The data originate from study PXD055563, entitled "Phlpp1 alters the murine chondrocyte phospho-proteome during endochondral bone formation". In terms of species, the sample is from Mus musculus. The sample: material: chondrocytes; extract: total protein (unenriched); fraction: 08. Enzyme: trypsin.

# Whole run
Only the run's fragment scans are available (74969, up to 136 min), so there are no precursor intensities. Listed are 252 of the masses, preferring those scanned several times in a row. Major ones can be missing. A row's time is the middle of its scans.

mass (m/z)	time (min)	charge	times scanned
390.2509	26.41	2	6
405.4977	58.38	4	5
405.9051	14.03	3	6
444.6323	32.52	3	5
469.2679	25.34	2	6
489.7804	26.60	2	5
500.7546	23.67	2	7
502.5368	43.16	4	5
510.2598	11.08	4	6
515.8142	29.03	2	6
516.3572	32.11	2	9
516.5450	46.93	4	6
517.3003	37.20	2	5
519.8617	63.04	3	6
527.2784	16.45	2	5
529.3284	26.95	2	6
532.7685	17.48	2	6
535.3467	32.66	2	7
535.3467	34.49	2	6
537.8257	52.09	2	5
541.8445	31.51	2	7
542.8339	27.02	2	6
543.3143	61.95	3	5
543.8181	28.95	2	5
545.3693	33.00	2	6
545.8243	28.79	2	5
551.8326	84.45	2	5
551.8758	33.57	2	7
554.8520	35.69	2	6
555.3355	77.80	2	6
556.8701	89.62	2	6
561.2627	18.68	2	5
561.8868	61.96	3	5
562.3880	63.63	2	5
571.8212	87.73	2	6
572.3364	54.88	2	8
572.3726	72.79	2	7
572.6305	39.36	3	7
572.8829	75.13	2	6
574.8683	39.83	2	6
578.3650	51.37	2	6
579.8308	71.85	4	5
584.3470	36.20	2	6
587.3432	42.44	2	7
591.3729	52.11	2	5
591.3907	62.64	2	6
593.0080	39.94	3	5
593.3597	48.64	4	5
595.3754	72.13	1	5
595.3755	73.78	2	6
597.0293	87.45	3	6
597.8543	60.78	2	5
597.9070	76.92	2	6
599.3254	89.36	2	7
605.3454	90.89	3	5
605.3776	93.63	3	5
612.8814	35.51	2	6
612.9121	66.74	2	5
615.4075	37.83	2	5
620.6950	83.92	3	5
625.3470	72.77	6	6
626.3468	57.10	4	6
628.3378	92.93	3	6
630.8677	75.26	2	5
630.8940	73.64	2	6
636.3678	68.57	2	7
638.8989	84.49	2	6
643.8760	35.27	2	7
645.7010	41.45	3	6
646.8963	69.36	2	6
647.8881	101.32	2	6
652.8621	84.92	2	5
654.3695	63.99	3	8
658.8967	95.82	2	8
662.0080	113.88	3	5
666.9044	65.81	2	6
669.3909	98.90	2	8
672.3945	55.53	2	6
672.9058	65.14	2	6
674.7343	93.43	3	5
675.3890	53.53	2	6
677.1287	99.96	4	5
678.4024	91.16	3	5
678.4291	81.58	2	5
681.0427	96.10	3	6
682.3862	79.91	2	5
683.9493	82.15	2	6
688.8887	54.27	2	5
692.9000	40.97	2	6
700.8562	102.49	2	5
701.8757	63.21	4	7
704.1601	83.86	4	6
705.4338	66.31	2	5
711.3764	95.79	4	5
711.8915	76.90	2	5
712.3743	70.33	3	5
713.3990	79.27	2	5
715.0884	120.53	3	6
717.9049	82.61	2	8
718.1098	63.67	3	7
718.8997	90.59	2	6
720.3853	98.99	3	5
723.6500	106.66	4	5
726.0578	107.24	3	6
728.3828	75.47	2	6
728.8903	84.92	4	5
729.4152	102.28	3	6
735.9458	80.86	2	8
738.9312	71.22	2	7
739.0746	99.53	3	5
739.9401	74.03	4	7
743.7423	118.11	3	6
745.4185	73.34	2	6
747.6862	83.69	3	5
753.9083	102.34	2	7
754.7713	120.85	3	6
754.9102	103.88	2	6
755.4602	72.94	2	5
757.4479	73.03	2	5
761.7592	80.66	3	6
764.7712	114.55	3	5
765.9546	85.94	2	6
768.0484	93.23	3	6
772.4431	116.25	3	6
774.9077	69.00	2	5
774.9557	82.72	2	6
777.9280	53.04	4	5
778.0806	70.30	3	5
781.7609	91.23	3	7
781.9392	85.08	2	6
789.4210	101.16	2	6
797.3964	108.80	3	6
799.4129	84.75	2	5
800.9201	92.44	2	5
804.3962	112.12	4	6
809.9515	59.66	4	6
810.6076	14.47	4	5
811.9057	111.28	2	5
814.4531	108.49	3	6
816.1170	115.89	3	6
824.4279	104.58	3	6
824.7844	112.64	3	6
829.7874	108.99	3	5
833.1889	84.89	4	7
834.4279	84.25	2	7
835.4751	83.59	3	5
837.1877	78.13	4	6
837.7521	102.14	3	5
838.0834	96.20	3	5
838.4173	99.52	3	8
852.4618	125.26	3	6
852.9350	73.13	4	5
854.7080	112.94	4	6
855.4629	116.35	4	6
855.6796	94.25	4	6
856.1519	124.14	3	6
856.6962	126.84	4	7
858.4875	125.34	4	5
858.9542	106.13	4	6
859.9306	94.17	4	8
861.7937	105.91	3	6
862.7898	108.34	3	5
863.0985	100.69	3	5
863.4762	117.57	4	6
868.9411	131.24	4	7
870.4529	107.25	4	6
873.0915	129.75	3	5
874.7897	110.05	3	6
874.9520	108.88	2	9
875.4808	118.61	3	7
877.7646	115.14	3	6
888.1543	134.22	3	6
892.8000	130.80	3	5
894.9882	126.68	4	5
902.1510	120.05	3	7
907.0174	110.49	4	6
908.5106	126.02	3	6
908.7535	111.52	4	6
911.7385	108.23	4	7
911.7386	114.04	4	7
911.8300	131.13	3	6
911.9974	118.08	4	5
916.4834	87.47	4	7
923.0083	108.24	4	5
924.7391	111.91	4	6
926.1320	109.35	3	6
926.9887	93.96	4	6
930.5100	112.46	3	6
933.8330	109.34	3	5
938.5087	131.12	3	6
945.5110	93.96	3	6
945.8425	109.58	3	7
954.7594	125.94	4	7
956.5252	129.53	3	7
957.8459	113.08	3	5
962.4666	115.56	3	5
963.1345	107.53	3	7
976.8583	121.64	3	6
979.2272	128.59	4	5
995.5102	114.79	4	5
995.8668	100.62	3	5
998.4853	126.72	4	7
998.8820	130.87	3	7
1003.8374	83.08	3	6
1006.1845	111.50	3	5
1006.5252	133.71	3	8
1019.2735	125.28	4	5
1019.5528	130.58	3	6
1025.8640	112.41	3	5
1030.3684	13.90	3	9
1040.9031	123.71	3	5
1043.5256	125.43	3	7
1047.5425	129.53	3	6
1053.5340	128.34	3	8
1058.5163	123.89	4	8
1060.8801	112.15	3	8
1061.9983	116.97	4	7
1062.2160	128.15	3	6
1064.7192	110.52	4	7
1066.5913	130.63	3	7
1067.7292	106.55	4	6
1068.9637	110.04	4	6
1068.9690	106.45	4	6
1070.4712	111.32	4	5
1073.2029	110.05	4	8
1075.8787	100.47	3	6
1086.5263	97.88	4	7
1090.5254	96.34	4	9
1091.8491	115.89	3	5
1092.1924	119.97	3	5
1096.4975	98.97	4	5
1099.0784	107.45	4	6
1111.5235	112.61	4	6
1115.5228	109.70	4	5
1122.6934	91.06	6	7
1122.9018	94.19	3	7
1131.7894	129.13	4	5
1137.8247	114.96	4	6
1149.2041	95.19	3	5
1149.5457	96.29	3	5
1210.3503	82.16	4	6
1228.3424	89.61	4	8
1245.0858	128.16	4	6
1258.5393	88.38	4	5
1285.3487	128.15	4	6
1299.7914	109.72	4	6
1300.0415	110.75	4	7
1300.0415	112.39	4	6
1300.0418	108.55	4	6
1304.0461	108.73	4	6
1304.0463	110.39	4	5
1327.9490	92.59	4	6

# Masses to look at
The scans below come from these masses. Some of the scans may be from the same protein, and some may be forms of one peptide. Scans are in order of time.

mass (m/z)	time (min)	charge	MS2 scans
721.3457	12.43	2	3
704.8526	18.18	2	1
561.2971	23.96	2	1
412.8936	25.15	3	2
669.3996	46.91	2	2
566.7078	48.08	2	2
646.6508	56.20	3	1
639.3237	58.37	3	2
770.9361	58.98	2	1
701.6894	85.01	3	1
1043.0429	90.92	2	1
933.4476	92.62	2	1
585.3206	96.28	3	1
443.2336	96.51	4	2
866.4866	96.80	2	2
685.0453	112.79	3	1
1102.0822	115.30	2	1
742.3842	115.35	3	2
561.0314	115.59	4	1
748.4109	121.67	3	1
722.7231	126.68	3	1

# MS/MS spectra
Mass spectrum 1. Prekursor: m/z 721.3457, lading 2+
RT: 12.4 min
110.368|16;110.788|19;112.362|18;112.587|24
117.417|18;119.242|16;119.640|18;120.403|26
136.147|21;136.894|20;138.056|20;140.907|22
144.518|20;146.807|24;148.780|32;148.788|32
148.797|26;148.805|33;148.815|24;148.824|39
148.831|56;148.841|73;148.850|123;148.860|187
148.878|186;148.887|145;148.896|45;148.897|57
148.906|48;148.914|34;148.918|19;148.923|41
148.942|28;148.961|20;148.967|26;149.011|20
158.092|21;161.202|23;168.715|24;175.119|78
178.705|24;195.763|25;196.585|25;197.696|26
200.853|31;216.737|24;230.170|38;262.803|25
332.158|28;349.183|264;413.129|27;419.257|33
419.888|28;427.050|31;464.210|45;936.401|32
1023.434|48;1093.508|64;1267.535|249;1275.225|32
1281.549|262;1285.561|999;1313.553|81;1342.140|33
Peptide call: [+304.2071]-NSSQQEDSSR
Posterior probability: 0.90
Source protein: Remodeling and spacing factor 1 (Rsf1, E9PWW9)
Explained peaks:
mz,ion
158.09,y1-NH3
175.12,y1
332.16,y3-NH3
349.18,y3
419.26,b1
464.21,y4
936.40,y8
1023.43,y9
1093.51,b7

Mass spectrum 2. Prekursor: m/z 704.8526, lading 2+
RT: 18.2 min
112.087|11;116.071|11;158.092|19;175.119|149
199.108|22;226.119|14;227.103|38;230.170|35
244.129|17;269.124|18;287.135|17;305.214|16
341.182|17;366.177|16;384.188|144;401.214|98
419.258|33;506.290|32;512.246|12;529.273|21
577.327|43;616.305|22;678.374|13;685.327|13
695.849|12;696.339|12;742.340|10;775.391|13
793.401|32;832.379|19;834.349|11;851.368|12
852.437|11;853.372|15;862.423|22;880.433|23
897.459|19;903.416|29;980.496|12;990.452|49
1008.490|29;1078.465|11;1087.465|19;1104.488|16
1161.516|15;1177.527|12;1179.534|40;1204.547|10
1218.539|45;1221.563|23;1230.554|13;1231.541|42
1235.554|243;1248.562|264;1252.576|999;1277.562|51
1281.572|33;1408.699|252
Peptide call: [+304.2071]-NSAESSQPER
Posterior probability: 0.99
Source protein: Nucleolar protein 8 (Nol8, Q3UHX0)
Explained peaks:
mz,ion
112.09,Imm-R-NH3
158.09,y1-NH3
175.12,y1
287.14,y2-NH3
305.21,cleaved tag
384.19,y3-NH3
401.21,y3
419.26,b1
506.29,b2
512.25,y4-NH3
529.27,y4
577.33,b3
616.31,y5
685.33,y6-H2O
695.85,precursor-H2O++
696.34,precursor-NH3++
775.39,b5-H2O
793.40,b5
832.38,y7
852.44,a6
862.42,b6-H2O
880.43,b6
903.42,y8
980.50,a7
990.45,y9
1008.49,b7
1408.70,precursor

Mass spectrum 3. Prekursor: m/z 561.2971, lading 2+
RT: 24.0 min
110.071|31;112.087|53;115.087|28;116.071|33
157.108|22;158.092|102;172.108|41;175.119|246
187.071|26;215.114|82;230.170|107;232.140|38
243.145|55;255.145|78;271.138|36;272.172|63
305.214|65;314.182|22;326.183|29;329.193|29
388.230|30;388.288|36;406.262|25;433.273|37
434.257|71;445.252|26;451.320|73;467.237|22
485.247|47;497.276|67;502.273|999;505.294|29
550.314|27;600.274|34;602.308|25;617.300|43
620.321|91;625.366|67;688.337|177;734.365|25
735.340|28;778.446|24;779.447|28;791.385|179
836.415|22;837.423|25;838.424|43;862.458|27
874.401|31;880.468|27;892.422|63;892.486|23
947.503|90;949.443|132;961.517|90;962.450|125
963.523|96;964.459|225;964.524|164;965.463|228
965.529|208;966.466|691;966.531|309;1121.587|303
Peptide call: [+304.2071]-EADGGGVGR
Posterior probability: 0.99
Source protein: Remodeling and spacing factor 1 (Rsf1, E9PWW9)
Explained peaks:
mz,ion
112.09,Imm-R-NH3
157.11,y1-H2O
158.09,y1-NH3
175.12,y1
215.11,y2-NH3
232.14,y2
271.14,internal GGGV
305.21,cleaved tag
314.18,y3-NH3
388.23,y4
406.26,a1
434.26,b1
445.25,y5
485.25,y6-NH3
502.27,y6
505.29,b2
600.27,y7-NH3
602.31,b3-H2O
617.30,y7
620.32,b3
688.34,y8
734.37,b5
791.39,b6
1121.59,precursor

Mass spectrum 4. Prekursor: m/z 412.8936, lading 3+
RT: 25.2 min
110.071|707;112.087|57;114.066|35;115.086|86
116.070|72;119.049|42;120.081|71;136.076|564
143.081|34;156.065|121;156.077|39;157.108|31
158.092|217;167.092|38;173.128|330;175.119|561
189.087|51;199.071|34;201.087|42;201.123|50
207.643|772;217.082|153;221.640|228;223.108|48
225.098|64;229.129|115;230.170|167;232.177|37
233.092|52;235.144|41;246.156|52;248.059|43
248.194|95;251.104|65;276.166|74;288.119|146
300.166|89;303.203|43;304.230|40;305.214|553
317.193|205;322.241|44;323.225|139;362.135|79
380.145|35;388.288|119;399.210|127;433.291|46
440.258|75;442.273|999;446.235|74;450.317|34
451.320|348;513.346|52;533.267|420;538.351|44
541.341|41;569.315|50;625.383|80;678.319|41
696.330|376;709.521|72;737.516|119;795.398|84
Peptide call: [+304.2071]-HVYSEAAR
Posterior probability: 0.99
Source protein: N-acetylgalactosamine kinase (Galk2, Q68FH4)
Explained peaks:
mz,ion
110.07,Imm-H
112.09,Imm-R-NH3
115.09,internal AA-CO
136.08,Imm-Y
143.08,internal AA
157.11,y1-H2O
158.09,y1-NH3
175.12,y1
189.09,internal SE-CO
199.07,internal SE-H2O
201.09,internal EA
217.08,internal SE
221.64,b1++
223.11,internal YS-CO
229.13,y2-NH3
233.09,internal YS-H2O
246.16,y2
251.10,internal YS
288.12,internal SEA
300.17,y3-NH3
305.21,cleaved tag
317.19,y3
362.14,internal YSE-H2O
380.15,internal YSE
442.27,b1
446.24,y4
513.35,a2
533.27,y5
541.34,b2
678.32,y6-H2O
696.33,y6
795.40,y7

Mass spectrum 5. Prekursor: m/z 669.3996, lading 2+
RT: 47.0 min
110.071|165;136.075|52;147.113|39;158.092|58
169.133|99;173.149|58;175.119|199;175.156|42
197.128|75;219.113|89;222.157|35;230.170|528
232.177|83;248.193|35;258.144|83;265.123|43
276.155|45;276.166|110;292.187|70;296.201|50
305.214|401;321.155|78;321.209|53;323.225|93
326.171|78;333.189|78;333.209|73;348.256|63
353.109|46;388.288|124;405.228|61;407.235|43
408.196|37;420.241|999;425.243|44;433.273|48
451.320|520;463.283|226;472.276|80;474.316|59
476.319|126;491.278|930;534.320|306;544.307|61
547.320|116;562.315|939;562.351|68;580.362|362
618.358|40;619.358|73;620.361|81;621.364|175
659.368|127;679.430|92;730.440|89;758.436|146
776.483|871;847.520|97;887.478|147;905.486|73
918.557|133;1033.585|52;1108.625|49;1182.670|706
Peptide call: [+304.2071]-DAAPVEK[+304.2071]
Posterior probability: 0.99
Source protein: Anaphase-promoting complex subunit 1 (Anapc1, P53995)
Explained peaks:
mz,ion
169.13,internal PV-CO
197.13,internal PV
305.21,cleaved tag
326.17,internal PVE
420.24,b1
451.32,y1
463.28,a2
491.28,b2
534.32,a3
544.31,b3-H2O
562.32,b3
562.35,y2-H2O
580.36,y2
659.37,b4
679.43,y3
730.44,a5
758.44,b5
776.48,y4
847.52,y5
887.48,b6
918.56,y6

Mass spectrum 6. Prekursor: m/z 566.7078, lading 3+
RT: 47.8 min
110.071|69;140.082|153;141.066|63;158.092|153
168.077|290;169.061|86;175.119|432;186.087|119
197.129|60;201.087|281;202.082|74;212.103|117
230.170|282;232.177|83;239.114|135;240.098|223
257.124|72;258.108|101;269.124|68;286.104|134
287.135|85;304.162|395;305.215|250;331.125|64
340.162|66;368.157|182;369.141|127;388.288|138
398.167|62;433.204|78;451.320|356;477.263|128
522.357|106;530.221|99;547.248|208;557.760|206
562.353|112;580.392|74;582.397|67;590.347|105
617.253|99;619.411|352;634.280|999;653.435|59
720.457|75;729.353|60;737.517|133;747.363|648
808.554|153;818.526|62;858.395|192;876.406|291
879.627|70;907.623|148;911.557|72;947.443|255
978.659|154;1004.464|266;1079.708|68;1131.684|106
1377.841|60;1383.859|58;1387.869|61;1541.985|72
Peptide call: [+304.2071]-K[+304.2071]AVATPAK[+304.2071]
Posterior probability: 0.99
Source protein: Nucleolin (Ncl, P09405)
Explained peaks:
mz,ion
305.22,cleaved tag
451.32,y1
522.36,y2
619.41,y3
720.46,y4
737.52,b1
808.55,b2
879.63,a3
907.62,b3
978.66,b4
1079.71,b5

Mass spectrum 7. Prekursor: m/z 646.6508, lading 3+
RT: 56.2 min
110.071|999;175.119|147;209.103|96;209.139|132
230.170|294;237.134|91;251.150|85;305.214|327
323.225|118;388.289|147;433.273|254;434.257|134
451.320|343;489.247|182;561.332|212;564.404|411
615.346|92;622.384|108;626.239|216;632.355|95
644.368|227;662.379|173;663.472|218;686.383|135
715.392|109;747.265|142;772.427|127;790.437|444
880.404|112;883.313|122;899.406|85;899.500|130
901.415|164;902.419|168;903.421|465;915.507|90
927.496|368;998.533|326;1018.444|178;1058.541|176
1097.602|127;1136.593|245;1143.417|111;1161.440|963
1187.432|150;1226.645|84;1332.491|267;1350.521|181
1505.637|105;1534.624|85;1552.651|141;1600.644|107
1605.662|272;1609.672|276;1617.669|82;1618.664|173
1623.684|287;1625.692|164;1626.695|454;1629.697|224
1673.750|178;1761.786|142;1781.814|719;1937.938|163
Peptide call: [+304.2071]-EAMEDGEIDGNK[+304.2071] and a sodium ion in place of a proton (+21.982 Da), position not fixed by the fragments
Posterior probability: 0.35
Source protein: Nucleolin (Ncl, P09405), if the peptide is right
Explained peaks:
mz,ion
305.21,cleaved tag
434.26,b1
451.32,y1
622.38,y3
880.40,b5
1058.54,y7
1937.94,precursor

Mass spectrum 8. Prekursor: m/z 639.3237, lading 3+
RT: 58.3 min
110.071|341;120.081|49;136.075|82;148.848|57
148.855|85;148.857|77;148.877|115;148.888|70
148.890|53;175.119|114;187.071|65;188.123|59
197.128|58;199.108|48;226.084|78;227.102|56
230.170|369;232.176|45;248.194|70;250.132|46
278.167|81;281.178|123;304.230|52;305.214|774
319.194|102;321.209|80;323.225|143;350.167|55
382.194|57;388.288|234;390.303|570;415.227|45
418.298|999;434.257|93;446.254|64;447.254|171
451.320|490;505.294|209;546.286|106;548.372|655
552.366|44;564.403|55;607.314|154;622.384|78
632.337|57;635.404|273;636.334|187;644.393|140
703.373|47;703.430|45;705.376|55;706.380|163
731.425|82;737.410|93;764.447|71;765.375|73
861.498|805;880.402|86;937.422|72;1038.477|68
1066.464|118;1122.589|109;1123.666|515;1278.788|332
Peptide call: [+304.2071]-EAMEDGEIDGNK[+304.2071]
Posterior probability: 0.90
Source protein: Nucleolin (Ncl, P09405)
Explained peaks:
mz,ion
305.21,cleaved tag
434.26,b1
451.32,y1
505.29,b2
622.38,y3
636.33,b3
737.41,y4
765.38,b4
880.40,b5
937.42,b6
1038.48,a7
1066.46,b7

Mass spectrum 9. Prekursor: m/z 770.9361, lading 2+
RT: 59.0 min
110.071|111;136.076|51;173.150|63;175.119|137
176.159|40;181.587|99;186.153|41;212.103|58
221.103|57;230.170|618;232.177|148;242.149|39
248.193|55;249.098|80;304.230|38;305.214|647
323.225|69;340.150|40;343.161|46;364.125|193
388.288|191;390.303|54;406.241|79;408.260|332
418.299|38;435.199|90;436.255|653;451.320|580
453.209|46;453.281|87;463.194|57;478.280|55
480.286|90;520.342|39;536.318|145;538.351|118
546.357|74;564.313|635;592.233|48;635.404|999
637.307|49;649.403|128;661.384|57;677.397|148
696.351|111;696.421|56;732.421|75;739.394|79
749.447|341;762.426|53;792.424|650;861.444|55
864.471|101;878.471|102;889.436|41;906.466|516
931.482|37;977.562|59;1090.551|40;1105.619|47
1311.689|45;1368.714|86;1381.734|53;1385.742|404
Peptide call: [+304.2071]-MQLDNPSK[+304.2071]
Posterior probability: 0.99
Source protein: Acetyl-CoA carboxylase 1 (Acaca, Q5SWU9)
Explained peaks:
mz,ion
212.10,internal NP
242.15,internal QL
305.21,cleaved tag
343.16,internal LDN
408.26,a1
436.26,b1
451.32,y1
520.34,y2-H2O
536.32,a2
538.35,y2
564.31,b2
635.40,y3
649.40,a3
677.40,b3
732.42,y4-NH3
749.45,y4
762.43,precursor-NH3++
792.42,b4
864.47,y5
878.47,a5
889.44,b5-NH3
906.47,b5
977.56,y6
1090.55,b7
1105.62,y7

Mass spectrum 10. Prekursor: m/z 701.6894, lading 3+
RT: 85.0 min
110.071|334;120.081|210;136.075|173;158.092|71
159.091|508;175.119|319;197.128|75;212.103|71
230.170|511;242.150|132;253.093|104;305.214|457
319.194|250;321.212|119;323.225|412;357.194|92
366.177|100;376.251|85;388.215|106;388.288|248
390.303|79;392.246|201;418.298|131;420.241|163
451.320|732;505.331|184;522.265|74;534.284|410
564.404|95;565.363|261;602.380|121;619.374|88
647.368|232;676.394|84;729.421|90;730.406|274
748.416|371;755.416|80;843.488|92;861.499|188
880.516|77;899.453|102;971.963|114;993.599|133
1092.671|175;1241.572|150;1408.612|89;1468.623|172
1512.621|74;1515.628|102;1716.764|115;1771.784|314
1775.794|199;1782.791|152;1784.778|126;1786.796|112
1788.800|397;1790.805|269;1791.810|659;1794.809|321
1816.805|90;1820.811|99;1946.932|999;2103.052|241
Peptide call: [+304.2071]-SANEFSETESMLK[+304.2071] with a sodium ion in place of a proton (+21.982 Da) (unlocalised)
Posterior probability: 0.30
Source protein: Leukotriene A-4 hydrolase (Lta4h, P24527), if the peptide is right
Explained peaks:
mz,ion
120.08,Imm-F
305.21,cleaved tag
392.25,b1
451.32,y1
564.40,y2
1408.61,b10
2103.05,precursor

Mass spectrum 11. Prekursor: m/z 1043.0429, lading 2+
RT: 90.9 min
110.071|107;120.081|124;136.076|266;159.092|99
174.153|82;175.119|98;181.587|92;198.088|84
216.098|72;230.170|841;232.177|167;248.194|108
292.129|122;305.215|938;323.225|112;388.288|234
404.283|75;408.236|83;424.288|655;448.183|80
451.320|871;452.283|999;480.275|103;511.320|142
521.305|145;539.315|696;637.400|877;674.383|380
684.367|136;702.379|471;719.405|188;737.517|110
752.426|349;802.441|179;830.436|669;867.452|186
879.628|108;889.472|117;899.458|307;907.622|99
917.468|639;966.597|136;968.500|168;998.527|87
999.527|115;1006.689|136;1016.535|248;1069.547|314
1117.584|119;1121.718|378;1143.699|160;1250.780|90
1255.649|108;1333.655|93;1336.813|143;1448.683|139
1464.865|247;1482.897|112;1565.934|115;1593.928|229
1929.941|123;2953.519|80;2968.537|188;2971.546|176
Peptide call: [+304.2071]-FSYQSVTTDDWK[+304.2071]
Posterior probability: 0.99
Source protein: Leukotriene A-4 hydrolase (Lta4h, P24527)
Explained peaks:
mz,ion
120.08,Imm-F
136.08,Imm-Y
159.09,Imm-W
198.09,internal QS-H2O
216.10,internal QS
292.13,internal YQ
305.22,cleaved tag
424.29,a1
451.32,y1
452.28,b1
511.32,a2
521.31,b2-H2O
539.32,b2
637.40,y2
674.38,a3
684.37,b3-H2O
702.38,b3
752.43,y3
802.44,a4
830.44,b4
867.45,y4
889.47,a5
899.46,b5-H2O
917.47,b5
968.50,y5
998.53,b6-H2O
1016.54,b6
1069.55,y6
1117.58,b7
1255.65,y8
1333.66,b9
1448.68,b10

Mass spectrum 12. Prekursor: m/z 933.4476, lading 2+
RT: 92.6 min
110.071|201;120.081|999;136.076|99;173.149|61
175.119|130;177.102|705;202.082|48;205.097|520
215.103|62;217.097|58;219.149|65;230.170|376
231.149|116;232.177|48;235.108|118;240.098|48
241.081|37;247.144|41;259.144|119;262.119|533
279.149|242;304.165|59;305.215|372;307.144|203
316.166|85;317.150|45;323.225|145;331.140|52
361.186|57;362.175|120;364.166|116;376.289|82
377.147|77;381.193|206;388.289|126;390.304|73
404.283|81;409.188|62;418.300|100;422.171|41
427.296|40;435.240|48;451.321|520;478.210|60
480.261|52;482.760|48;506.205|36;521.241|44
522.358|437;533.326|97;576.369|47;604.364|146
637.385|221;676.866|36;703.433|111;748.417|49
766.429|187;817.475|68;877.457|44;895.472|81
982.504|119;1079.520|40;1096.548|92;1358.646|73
Peptide call: GFGFVDFNSEEDAK[+304.2071]
Posterior probability: 0.99
Source protein: Nucleolin (Ncl, P09405)
Explained peaks:
mz,ion
120.08,Imm-F
177.10,a2
202.08,internal NS
205.10,b2
215.10,internal VD
219.15,internal FV-CO
247.14,internal FV
262.12,b3
304.17,internal GFV
305.22,cleaved tag
377.15,internal DFN
381.19,a4
409.19,b4
451.32,y1
522.36,y2
637.39,y3
748.42,y4-H2O
766.43,y4
877.46,y5-H2O
895.47,y5
982.50,y6
1079.52,y7-NH3
1096.55,y7
1358.65,y9

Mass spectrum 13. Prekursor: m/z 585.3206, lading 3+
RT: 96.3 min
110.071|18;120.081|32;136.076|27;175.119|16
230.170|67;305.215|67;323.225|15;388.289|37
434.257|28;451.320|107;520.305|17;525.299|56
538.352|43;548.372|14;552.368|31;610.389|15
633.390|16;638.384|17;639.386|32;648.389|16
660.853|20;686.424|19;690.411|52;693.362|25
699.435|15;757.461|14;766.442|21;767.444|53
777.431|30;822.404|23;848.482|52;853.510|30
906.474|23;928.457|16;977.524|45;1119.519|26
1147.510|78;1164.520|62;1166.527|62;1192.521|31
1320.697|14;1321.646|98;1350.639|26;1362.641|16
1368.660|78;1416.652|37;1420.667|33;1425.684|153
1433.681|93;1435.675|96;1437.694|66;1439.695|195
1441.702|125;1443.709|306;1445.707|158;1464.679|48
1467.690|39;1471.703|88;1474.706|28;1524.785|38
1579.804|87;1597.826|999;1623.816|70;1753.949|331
Peptide call: [+304.2071]-ETLEEVFEK[+304.2071] and a sodium ion in place of a proton (+21.982 Da), position not fixed by the fragments
Posterior probability: 0.40
Source protein: Nucleolin (Ncl, P09405), if the peptide is right
Explained peaks:
mz,ion
120.08,Imm-F
305.22,cleaved tag
434.26,b1
451.32,y1
648.39,b3
660.85,y8++
777.43,b4
928.46,b5
977.52,y5
1320.70,y8
1753.95,precursor

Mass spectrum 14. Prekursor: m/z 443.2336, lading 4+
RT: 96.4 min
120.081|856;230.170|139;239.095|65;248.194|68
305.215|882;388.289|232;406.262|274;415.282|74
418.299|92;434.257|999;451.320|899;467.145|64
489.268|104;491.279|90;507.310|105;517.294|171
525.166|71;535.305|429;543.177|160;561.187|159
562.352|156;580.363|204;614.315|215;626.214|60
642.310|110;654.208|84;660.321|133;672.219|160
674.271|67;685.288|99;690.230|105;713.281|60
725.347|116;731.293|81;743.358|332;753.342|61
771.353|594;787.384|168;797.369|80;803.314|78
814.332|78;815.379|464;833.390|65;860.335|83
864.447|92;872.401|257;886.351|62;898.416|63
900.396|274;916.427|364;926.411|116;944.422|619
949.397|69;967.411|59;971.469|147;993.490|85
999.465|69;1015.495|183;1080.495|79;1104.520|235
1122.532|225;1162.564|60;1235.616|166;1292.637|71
Peptide call: [+304.2071]-ETLEEVFEK[+304.2071] with a calcium ion in place of two protons (+37.947 Da); the site is not settled
Posterior probability: 0.90
Source protein: Nucleolin (Ncl, P09405)
Explained peaks:
mz,ion
120.08,Imm-F
305.22,cleaved tag
406.26,a1
434.26,b1
451.32,y1
507.31,a2
517.29,b2-H2O
535.31,b2
543.18,internal E[+37.9469]EVF
562.35,y2-H2O
580.36,y2
660.32,y8-NH3++
787.38,a4
797.37,b4-H2O
815.38,b4
916.43,a5
926.41,b5-H2O
944.42,b5
1104.52,y6-H2O
1122.53,y6
1235.62,y7

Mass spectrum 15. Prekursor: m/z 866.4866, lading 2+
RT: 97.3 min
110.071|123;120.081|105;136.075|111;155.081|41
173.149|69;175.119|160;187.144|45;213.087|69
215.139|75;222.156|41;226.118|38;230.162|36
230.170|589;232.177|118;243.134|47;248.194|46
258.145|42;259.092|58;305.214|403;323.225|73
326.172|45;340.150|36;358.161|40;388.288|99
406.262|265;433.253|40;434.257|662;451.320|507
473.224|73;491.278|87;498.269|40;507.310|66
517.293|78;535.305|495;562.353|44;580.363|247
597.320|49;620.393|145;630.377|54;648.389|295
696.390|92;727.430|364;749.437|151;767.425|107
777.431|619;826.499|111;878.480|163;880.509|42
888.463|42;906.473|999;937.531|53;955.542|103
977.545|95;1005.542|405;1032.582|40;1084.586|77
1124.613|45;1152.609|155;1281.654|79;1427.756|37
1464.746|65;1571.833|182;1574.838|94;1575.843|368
Against scan 14, the neutral mass is about 37.95 Da lighter. Recurring here: that scan's b1, b2, y1 and y2. Moved by the same mass: that scan's b4 to 777.43, b5 to 906.47, y6 to 1084.59.
Peptide call: [+304.2071]-ETLEEVFEK[+304.2071]
Posterior probability: 0.99
Source protein: Nucleolin (Ncl, P09405)
Explained peaks:
mz,ion
120.08,Imm-F
187.14,internal TL-CO
215.14,internal TL
243.13,internal LE
259.09,internal EE
305.21,cleaved tag
340.15,internal EEV-H2O
358.16,internal EEV
406.26,a1
434.26,b1
451.32,y1
473.22,internal TLEE
507.31,a2
517.29,b2-H2O
535.31,b2
562.35,y2-H2O
580.36,y2
620.39,a3
630.38,b3-H2O
648.39,b3
727.43,y3
749.44,a4
777.43,b4
826.50,y4
878.48,a5
888.46,b5-H2O
906.47,b5
937.53,y5-H2O
955.54,y5
977.55,a6
1005.54,b6
1084.59,y6
1124.61,a7
1152.61,b7
1281.65,b8

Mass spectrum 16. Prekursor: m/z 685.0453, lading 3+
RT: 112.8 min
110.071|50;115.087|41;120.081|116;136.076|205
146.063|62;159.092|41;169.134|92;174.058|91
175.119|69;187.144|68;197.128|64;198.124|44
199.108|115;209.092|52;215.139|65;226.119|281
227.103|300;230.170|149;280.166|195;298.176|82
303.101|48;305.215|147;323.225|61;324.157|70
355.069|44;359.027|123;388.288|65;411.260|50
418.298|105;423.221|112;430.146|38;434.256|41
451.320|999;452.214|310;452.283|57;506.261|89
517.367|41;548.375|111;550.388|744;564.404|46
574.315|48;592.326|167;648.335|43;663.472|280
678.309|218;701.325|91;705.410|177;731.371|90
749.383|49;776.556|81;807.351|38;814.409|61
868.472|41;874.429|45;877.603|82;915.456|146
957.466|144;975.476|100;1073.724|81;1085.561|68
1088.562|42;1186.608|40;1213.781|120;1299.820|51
Peptide call: [+42.0106]-MEPEPQPEPVTLLVK[+304.2071]
Posterior probability: 0.99
Source protein: Homocysteine-responsive endoplasmic reticulum-resident ubiquitin-like domain member 1 protein (Herpud1, Q9JJK5)
Explained peaks:
mz,ion
146.06,a1
174.06,b1
280.17,internal PVT-H2O
298.18,internal PVT
303.10,b2
305.22,cleaved tag
324.16,internal PEP
411.26,internal PVTL
423.22,internal PEPV
451.32,y1
452.21,internal PEPQ
550.39,y2
648.34,internal PQPEPV
663.47,y3
678.31,internal PEPQPE
776.56,y4
877.60,y5
1073.72,y7
1299.82,y9

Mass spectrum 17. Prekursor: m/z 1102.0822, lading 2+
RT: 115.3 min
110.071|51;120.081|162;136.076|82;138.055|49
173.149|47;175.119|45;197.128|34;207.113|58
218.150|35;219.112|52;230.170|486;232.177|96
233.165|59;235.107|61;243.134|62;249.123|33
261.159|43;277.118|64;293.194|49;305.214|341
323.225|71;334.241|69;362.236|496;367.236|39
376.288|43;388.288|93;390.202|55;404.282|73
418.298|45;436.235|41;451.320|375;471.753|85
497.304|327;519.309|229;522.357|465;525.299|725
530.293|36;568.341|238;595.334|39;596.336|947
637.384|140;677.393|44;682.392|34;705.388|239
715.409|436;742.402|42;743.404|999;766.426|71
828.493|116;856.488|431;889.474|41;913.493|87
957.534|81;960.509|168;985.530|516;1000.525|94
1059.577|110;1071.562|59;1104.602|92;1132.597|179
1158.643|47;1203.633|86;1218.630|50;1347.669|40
Peptide call: [+304.2071]-GYAFIEFASFEDAK[+304.2071]
Posterior probability: 0.99
Source protein: Nucleolin (Ncl, P09405)
Explained peaks:
mz,ion
120.08,Imm-F
136.08,Imm-Y
207.11,internal YA-CO
219.11,internal AF
233.17,internal FI-CO
235.11,internal YA
243.13,internal IE
249.12,internal EF-CO
261.16,internal FI
277.12,internal EF
305.21,cleaved tag
334.24,a1
362.24,b1
390.20,internal FIE
451.32,y1
497.30,a2
522.36,y2
525.30,b2
568.34,a3
596.34,b3
637.38,y3
715.41,a4
743.40,b4
766.43,y4
828.49,a5
856.49,b5
913.49,y5
957.53,a6
985.53,b6
1000.53,y6
1071.56,y7
1104.60,a7
1132.60,b7
1203.63,b8
1218.63,y8
1347.67,y9

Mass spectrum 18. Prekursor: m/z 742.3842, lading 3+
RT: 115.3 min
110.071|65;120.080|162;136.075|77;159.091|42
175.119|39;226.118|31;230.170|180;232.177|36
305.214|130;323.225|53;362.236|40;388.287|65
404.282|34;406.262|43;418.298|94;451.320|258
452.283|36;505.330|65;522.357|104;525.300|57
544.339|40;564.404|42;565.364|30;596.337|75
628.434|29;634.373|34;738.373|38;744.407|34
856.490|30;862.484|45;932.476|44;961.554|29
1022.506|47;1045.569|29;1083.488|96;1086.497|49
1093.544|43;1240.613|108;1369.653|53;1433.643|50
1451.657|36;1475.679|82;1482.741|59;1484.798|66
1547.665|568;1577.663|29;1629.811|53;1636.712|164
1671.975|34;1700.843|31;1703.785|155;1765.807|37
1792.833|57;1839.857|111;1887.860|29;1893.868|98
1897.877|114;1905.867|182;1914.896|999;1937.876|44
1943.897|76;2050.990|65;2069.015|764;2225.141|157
Against scan 17, the neutral mass is about 21.98 Da heavier. The peaks in common include that scan's b1, b2, b3, b5, y1 and y2. Moved by the same mass: that scan's y6 to 1022.51, y7 to 1093.54, y8 to 1240.61, y9 to 1369.65.
Peptide call: [+304.2071]-GYAFIEFASFEDAK[+304.2071] and a sodium ion in place of a proton (+21.982 Da), position not fixed by the fragments
Posterior probability: 0.90
Source protein: Nucleolin (Ncl, P09405)
Explained peaks:
mz,ion
120.08,Imm-F
136.08,Imm-Y
305.21,cleaved tag
362.24,b1
451.32,y1
505.33,y2-NH3
522.36,y2
525.30,b2
596.34,b3
856.49,b5
1022.51,y6
1093.54,y7
1240.61,y8
1369.65,y9
1482.74,y10
1629.81,y11
1700.84,y12
1703.79,b12
2225.14,precursor

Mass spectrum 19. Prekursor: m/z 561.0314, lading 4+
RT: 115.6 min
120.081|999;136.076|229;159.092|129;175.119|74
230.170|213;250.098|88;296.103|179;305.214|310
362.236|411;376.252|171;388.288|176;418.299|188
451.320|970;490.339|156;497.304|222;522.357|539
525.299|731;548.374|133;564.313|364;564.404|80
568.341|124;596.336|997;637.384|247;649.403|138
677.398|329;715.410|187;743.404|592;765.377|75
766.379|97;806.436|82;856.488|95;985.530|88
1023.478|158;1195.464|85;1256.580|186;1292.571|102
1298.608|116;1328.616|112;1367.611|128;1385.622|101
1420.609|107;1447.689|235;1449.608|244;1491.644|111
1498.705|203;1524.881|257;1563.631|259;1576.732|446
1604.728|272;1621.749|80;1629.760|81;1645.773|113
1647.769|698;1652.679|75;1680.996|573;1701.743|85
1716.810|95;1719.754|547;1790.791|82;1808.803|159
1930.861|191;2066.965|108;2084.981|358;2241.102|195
Compared with scan 17, the neutral mass is about 37.95 Da heavier. Shared peaks include that scan's b1, b2, b3, b4, b5, y1, y2 and y3. Shifted by that mass: scan 17's b6 to 1023.48, y9 to 1385.62.
Peptide call: [+304.2071]-GYAFIEFASFEDAK[+304.2071] with a calcium ion in place of two protons (+37.947 Da); the site is not settled
Posterior probability: 0.90
Source protein: Nucleolin (Ncl, P09405)
Explained peaks:
mz,ion
120.08,Imm-F
136.08,Imm-Y
305.21,cleaved tag
362.24,b1
451.32,y1
497.30,a2
522.36,y2
525.30,b2
568.34,a3
596.34,b3
637.38,y3
715.41,a4
743.40,b4
856.49,b5
1023.48,b6
1328.62,b9
1367.61,y9-H2O
1385.62,y9
1498.71,y10
1576.73,a11
1604.73,b11
1645.77,y11
1701.74,b12-H2O
1716.81,y12
1719.75,b12
1790.79,b13
2241.10,precursor

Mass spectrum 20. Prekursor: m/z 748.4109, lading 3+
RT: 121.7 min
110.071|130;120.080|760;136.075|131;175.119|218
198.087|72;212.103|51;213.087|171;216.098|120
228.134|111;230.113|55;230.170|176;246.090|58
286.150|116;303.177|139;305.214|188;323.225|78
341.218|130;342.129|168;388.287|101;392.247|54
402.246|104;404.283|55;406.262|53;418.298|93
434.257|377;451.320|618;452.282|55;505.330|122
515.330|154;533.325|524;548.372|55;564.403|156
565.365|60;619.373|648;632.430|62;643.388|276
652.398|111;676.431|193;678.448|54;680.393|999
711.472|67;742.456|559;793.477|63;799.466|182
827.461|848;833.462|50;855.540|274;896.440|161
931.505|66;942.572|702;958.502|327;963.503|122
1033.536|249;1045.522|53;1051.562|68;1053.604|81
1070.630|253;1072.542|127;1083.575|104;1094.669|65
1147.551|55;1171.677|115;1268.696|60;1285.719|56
Peptide call: [+304.2071]-EVFFMNTQSIVQLVQR
Posterior probability: 0.99
Source protein: Acetyl-CoA carboxylase 1 (Acaca, Q5SWU9) (or a close relative)
Explained peaks:
mz,ion
120.08,Imm-F
175.12,y1
198.09,internal NT-H2O
212.10,internal TQ-H2O
216.10,internal NT
228.13,internal VQ
230.11,internal TQ
246.09,internal MN
286.15,y2-NH3
303.18,y2
305.21,cleaved tag
341.22,internal IVQ
402.25,y3
406.26,a1
434.26,b1
505.33,a2
515.33,y4
533.33,b2
643.39,y5
652.40,a3
680.39,b3
742.46,y6
799.47,a4
827.46,b4
855.54,y7
942.57,y8
958.50,b5
1053.60,y9-NH3
1070.63,y9
1072.54,b6
1171.68,y10
1268.70,y11-NH3
1285.72,y11

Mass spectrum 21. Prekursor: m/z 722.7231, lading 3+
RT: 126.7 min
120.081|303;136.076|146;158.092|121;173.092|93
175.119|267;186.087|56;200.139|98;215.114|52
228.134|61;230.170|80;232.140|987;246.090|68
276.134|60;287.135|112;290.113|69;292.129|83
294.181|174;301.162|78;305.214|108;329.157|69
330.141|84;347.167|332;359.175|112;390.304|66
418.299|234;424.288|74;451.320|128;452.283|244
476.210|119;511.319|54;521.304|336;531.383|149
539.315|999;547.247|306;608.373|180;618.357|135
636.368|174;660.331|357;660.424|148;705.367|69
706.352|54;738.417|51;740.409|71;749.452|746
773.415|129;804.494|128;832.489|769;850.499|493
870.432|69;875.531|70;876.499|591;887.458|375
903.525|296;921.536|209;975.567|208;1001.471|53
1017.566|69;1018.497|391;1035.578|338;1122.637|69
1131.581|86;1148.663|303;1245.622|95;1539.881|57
Peptide call: [+304.2071]-FSPLTANLMNLLAEN[+0.9840]GR
Posterior probability: 0.99
Source protein: ATP synthase peripheral stalk subunit OSCP, mitochondrial (Atp5po, Q9DB20)
Explained peaks:
mz,ion
120.08,Imm-F
158.09,y1-NH3
173.09,internal TA
175.12,y1
186.09,internal AN
200.14,internal NL-CO
215.11,y2-NH3
228.13,internal NL
232.14,y2
246.09,internal MN
287.14,internal TAN
305.21,cleaved tag
329.16,y3-H2O
330.14,y3-NH3
347.17,y3
359.18,internal NLM
424.29,a1
452.28,b1
476.21,y4
511.32,a2
521.30,b2-H2O
539.32,b2
547.25,y5
608.37,a3
618.36,b3-H2O
636.37,b3
660.33,y6
749.45,b4
773.42,y7
832.49,b5-H2O
850.50,b5
870.43,y8-NH3
887.46,y8
903.53,b6-H2O
921.54,b6
1001.47,y9-NH3
1017.57,b7-H2O
1018.50,y9
1035.58,b7
1131.58,y10
1148.66,b8
1245.62,y11

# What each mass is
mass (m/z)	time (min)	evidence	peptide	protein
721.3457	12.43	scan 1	[+304.2071]-NSSQQEDSSR	Rsf1
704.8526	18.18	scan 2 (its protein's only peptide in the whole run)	[+304.2071]-NSAESSQPER	Nol8 (rests on one peptide)
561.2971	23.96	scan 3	[+304.2071]-EADGGGVGR	Rsf1
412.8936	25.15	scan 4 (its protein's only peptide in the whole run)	[+304.2071]-HVYSEAAR	Galk2 (rests on one peptide)
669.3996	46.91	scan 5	[+304.2071]-DAAPVEK[+304.2071]	Anapc1
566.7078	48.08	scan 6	[+304.2071]-K[+304.2071]AVATPAK[+304.2071]	Ncl
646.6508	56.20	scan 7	[+304.2071]-EAMEDGEIDGNK[+304.2071], carrying a sodium ion in place of a proton (+21.982 Da) at an undetermined site (only a guess)	Ncl, if the peptide is right
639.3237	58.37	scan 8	[+304.2071]-EAMEDGEIDGNK[+304.2071]	Ncl
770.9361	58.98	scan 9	[+304.2071]-MQLDNPSK[+304.2071]	Acaca
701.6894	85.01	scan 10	[+304.2071]-SANEFSETESMLK[+304.2071], carrying a sodium ion in place of a proton (+21.982 Da) at an undetermined site (only a guess)	Lta4h, if the peptide is right
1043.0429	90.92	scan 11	[+304.2071]-FSYQSVTTDDWK[+304.2071]	Lta4h
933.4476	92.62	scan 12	GFGFVDFNSEEDAK[+304.2071]	Ncl
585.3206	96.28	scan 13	[+304.2071]-ETLEEVFEK[+304.2071] with a sodium ion in place of a proton (+21.982 Da) (unlocalised) (only a guess)	Ncl, if the peptide is right
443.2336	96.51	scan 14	[+304.2071]-ETLEEVFEK[+304.2071] and a calcium ion in place of two protons (+37.947 Da), position not fixed by the fragments	Ncl
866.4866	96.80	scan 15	[+304.2071]-ETLEEVFEK[+304.2071]	Ncl
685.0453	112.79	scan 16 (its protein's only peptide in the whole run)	[+42.0106]-MEPEPQPEPVTLLVK[+304.2071]	Herpud1 (rests on one peptide)
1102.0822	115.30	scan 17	[+304.2071]-GYAFIEFASFEDAK[+304.2071]	Ncl
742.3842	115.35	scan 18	[+304.2071]-GYAFIEFASFEDAK[+304.2071] and a sodium ion in place of a proton (+21.982 Da), position not fixed by the fragments	Ncl
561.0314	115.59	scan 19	[+304.2071]-GYAFIEFASFEDAK[+304.2071] + a calcium ion in place of two protons (+37.947 Da) (site open)	Ncl
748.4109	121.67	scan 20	[+304.2071]-EVFFMNTQSIVQLVQR	Acaca (or a close relative)
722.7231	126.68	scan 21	[+304.2071]-FSPLTANLMNLLAEN[+0.9840]GR	Atp5po

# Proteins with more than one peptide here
- Scans 1 and 3: 2 peptides of Remodeling and spacing factor 1 (Rsf1, E9PWW9). These scans cover residues 221-230 and 1043-1051 of its 1441 residues.
- Scans 6, 8, 12, 14, 15, 17, 18 and 19: 5 peptides of Nucleolin (Ncl, P09405). These scans cover residues 88-95, 501-509, 525-538, 608-621 and 625-636 of its 707 residues. Scans 7 and 13 may belong here too.
- Scans 9 and 20: 2 peptides of Acetyl-CoA carboxylase 1 (Acaca, Q5SWU9). These scans cover residues 817-824 and 958-973 of its 2345 residues. 1 of the peptides could also come from a close relative.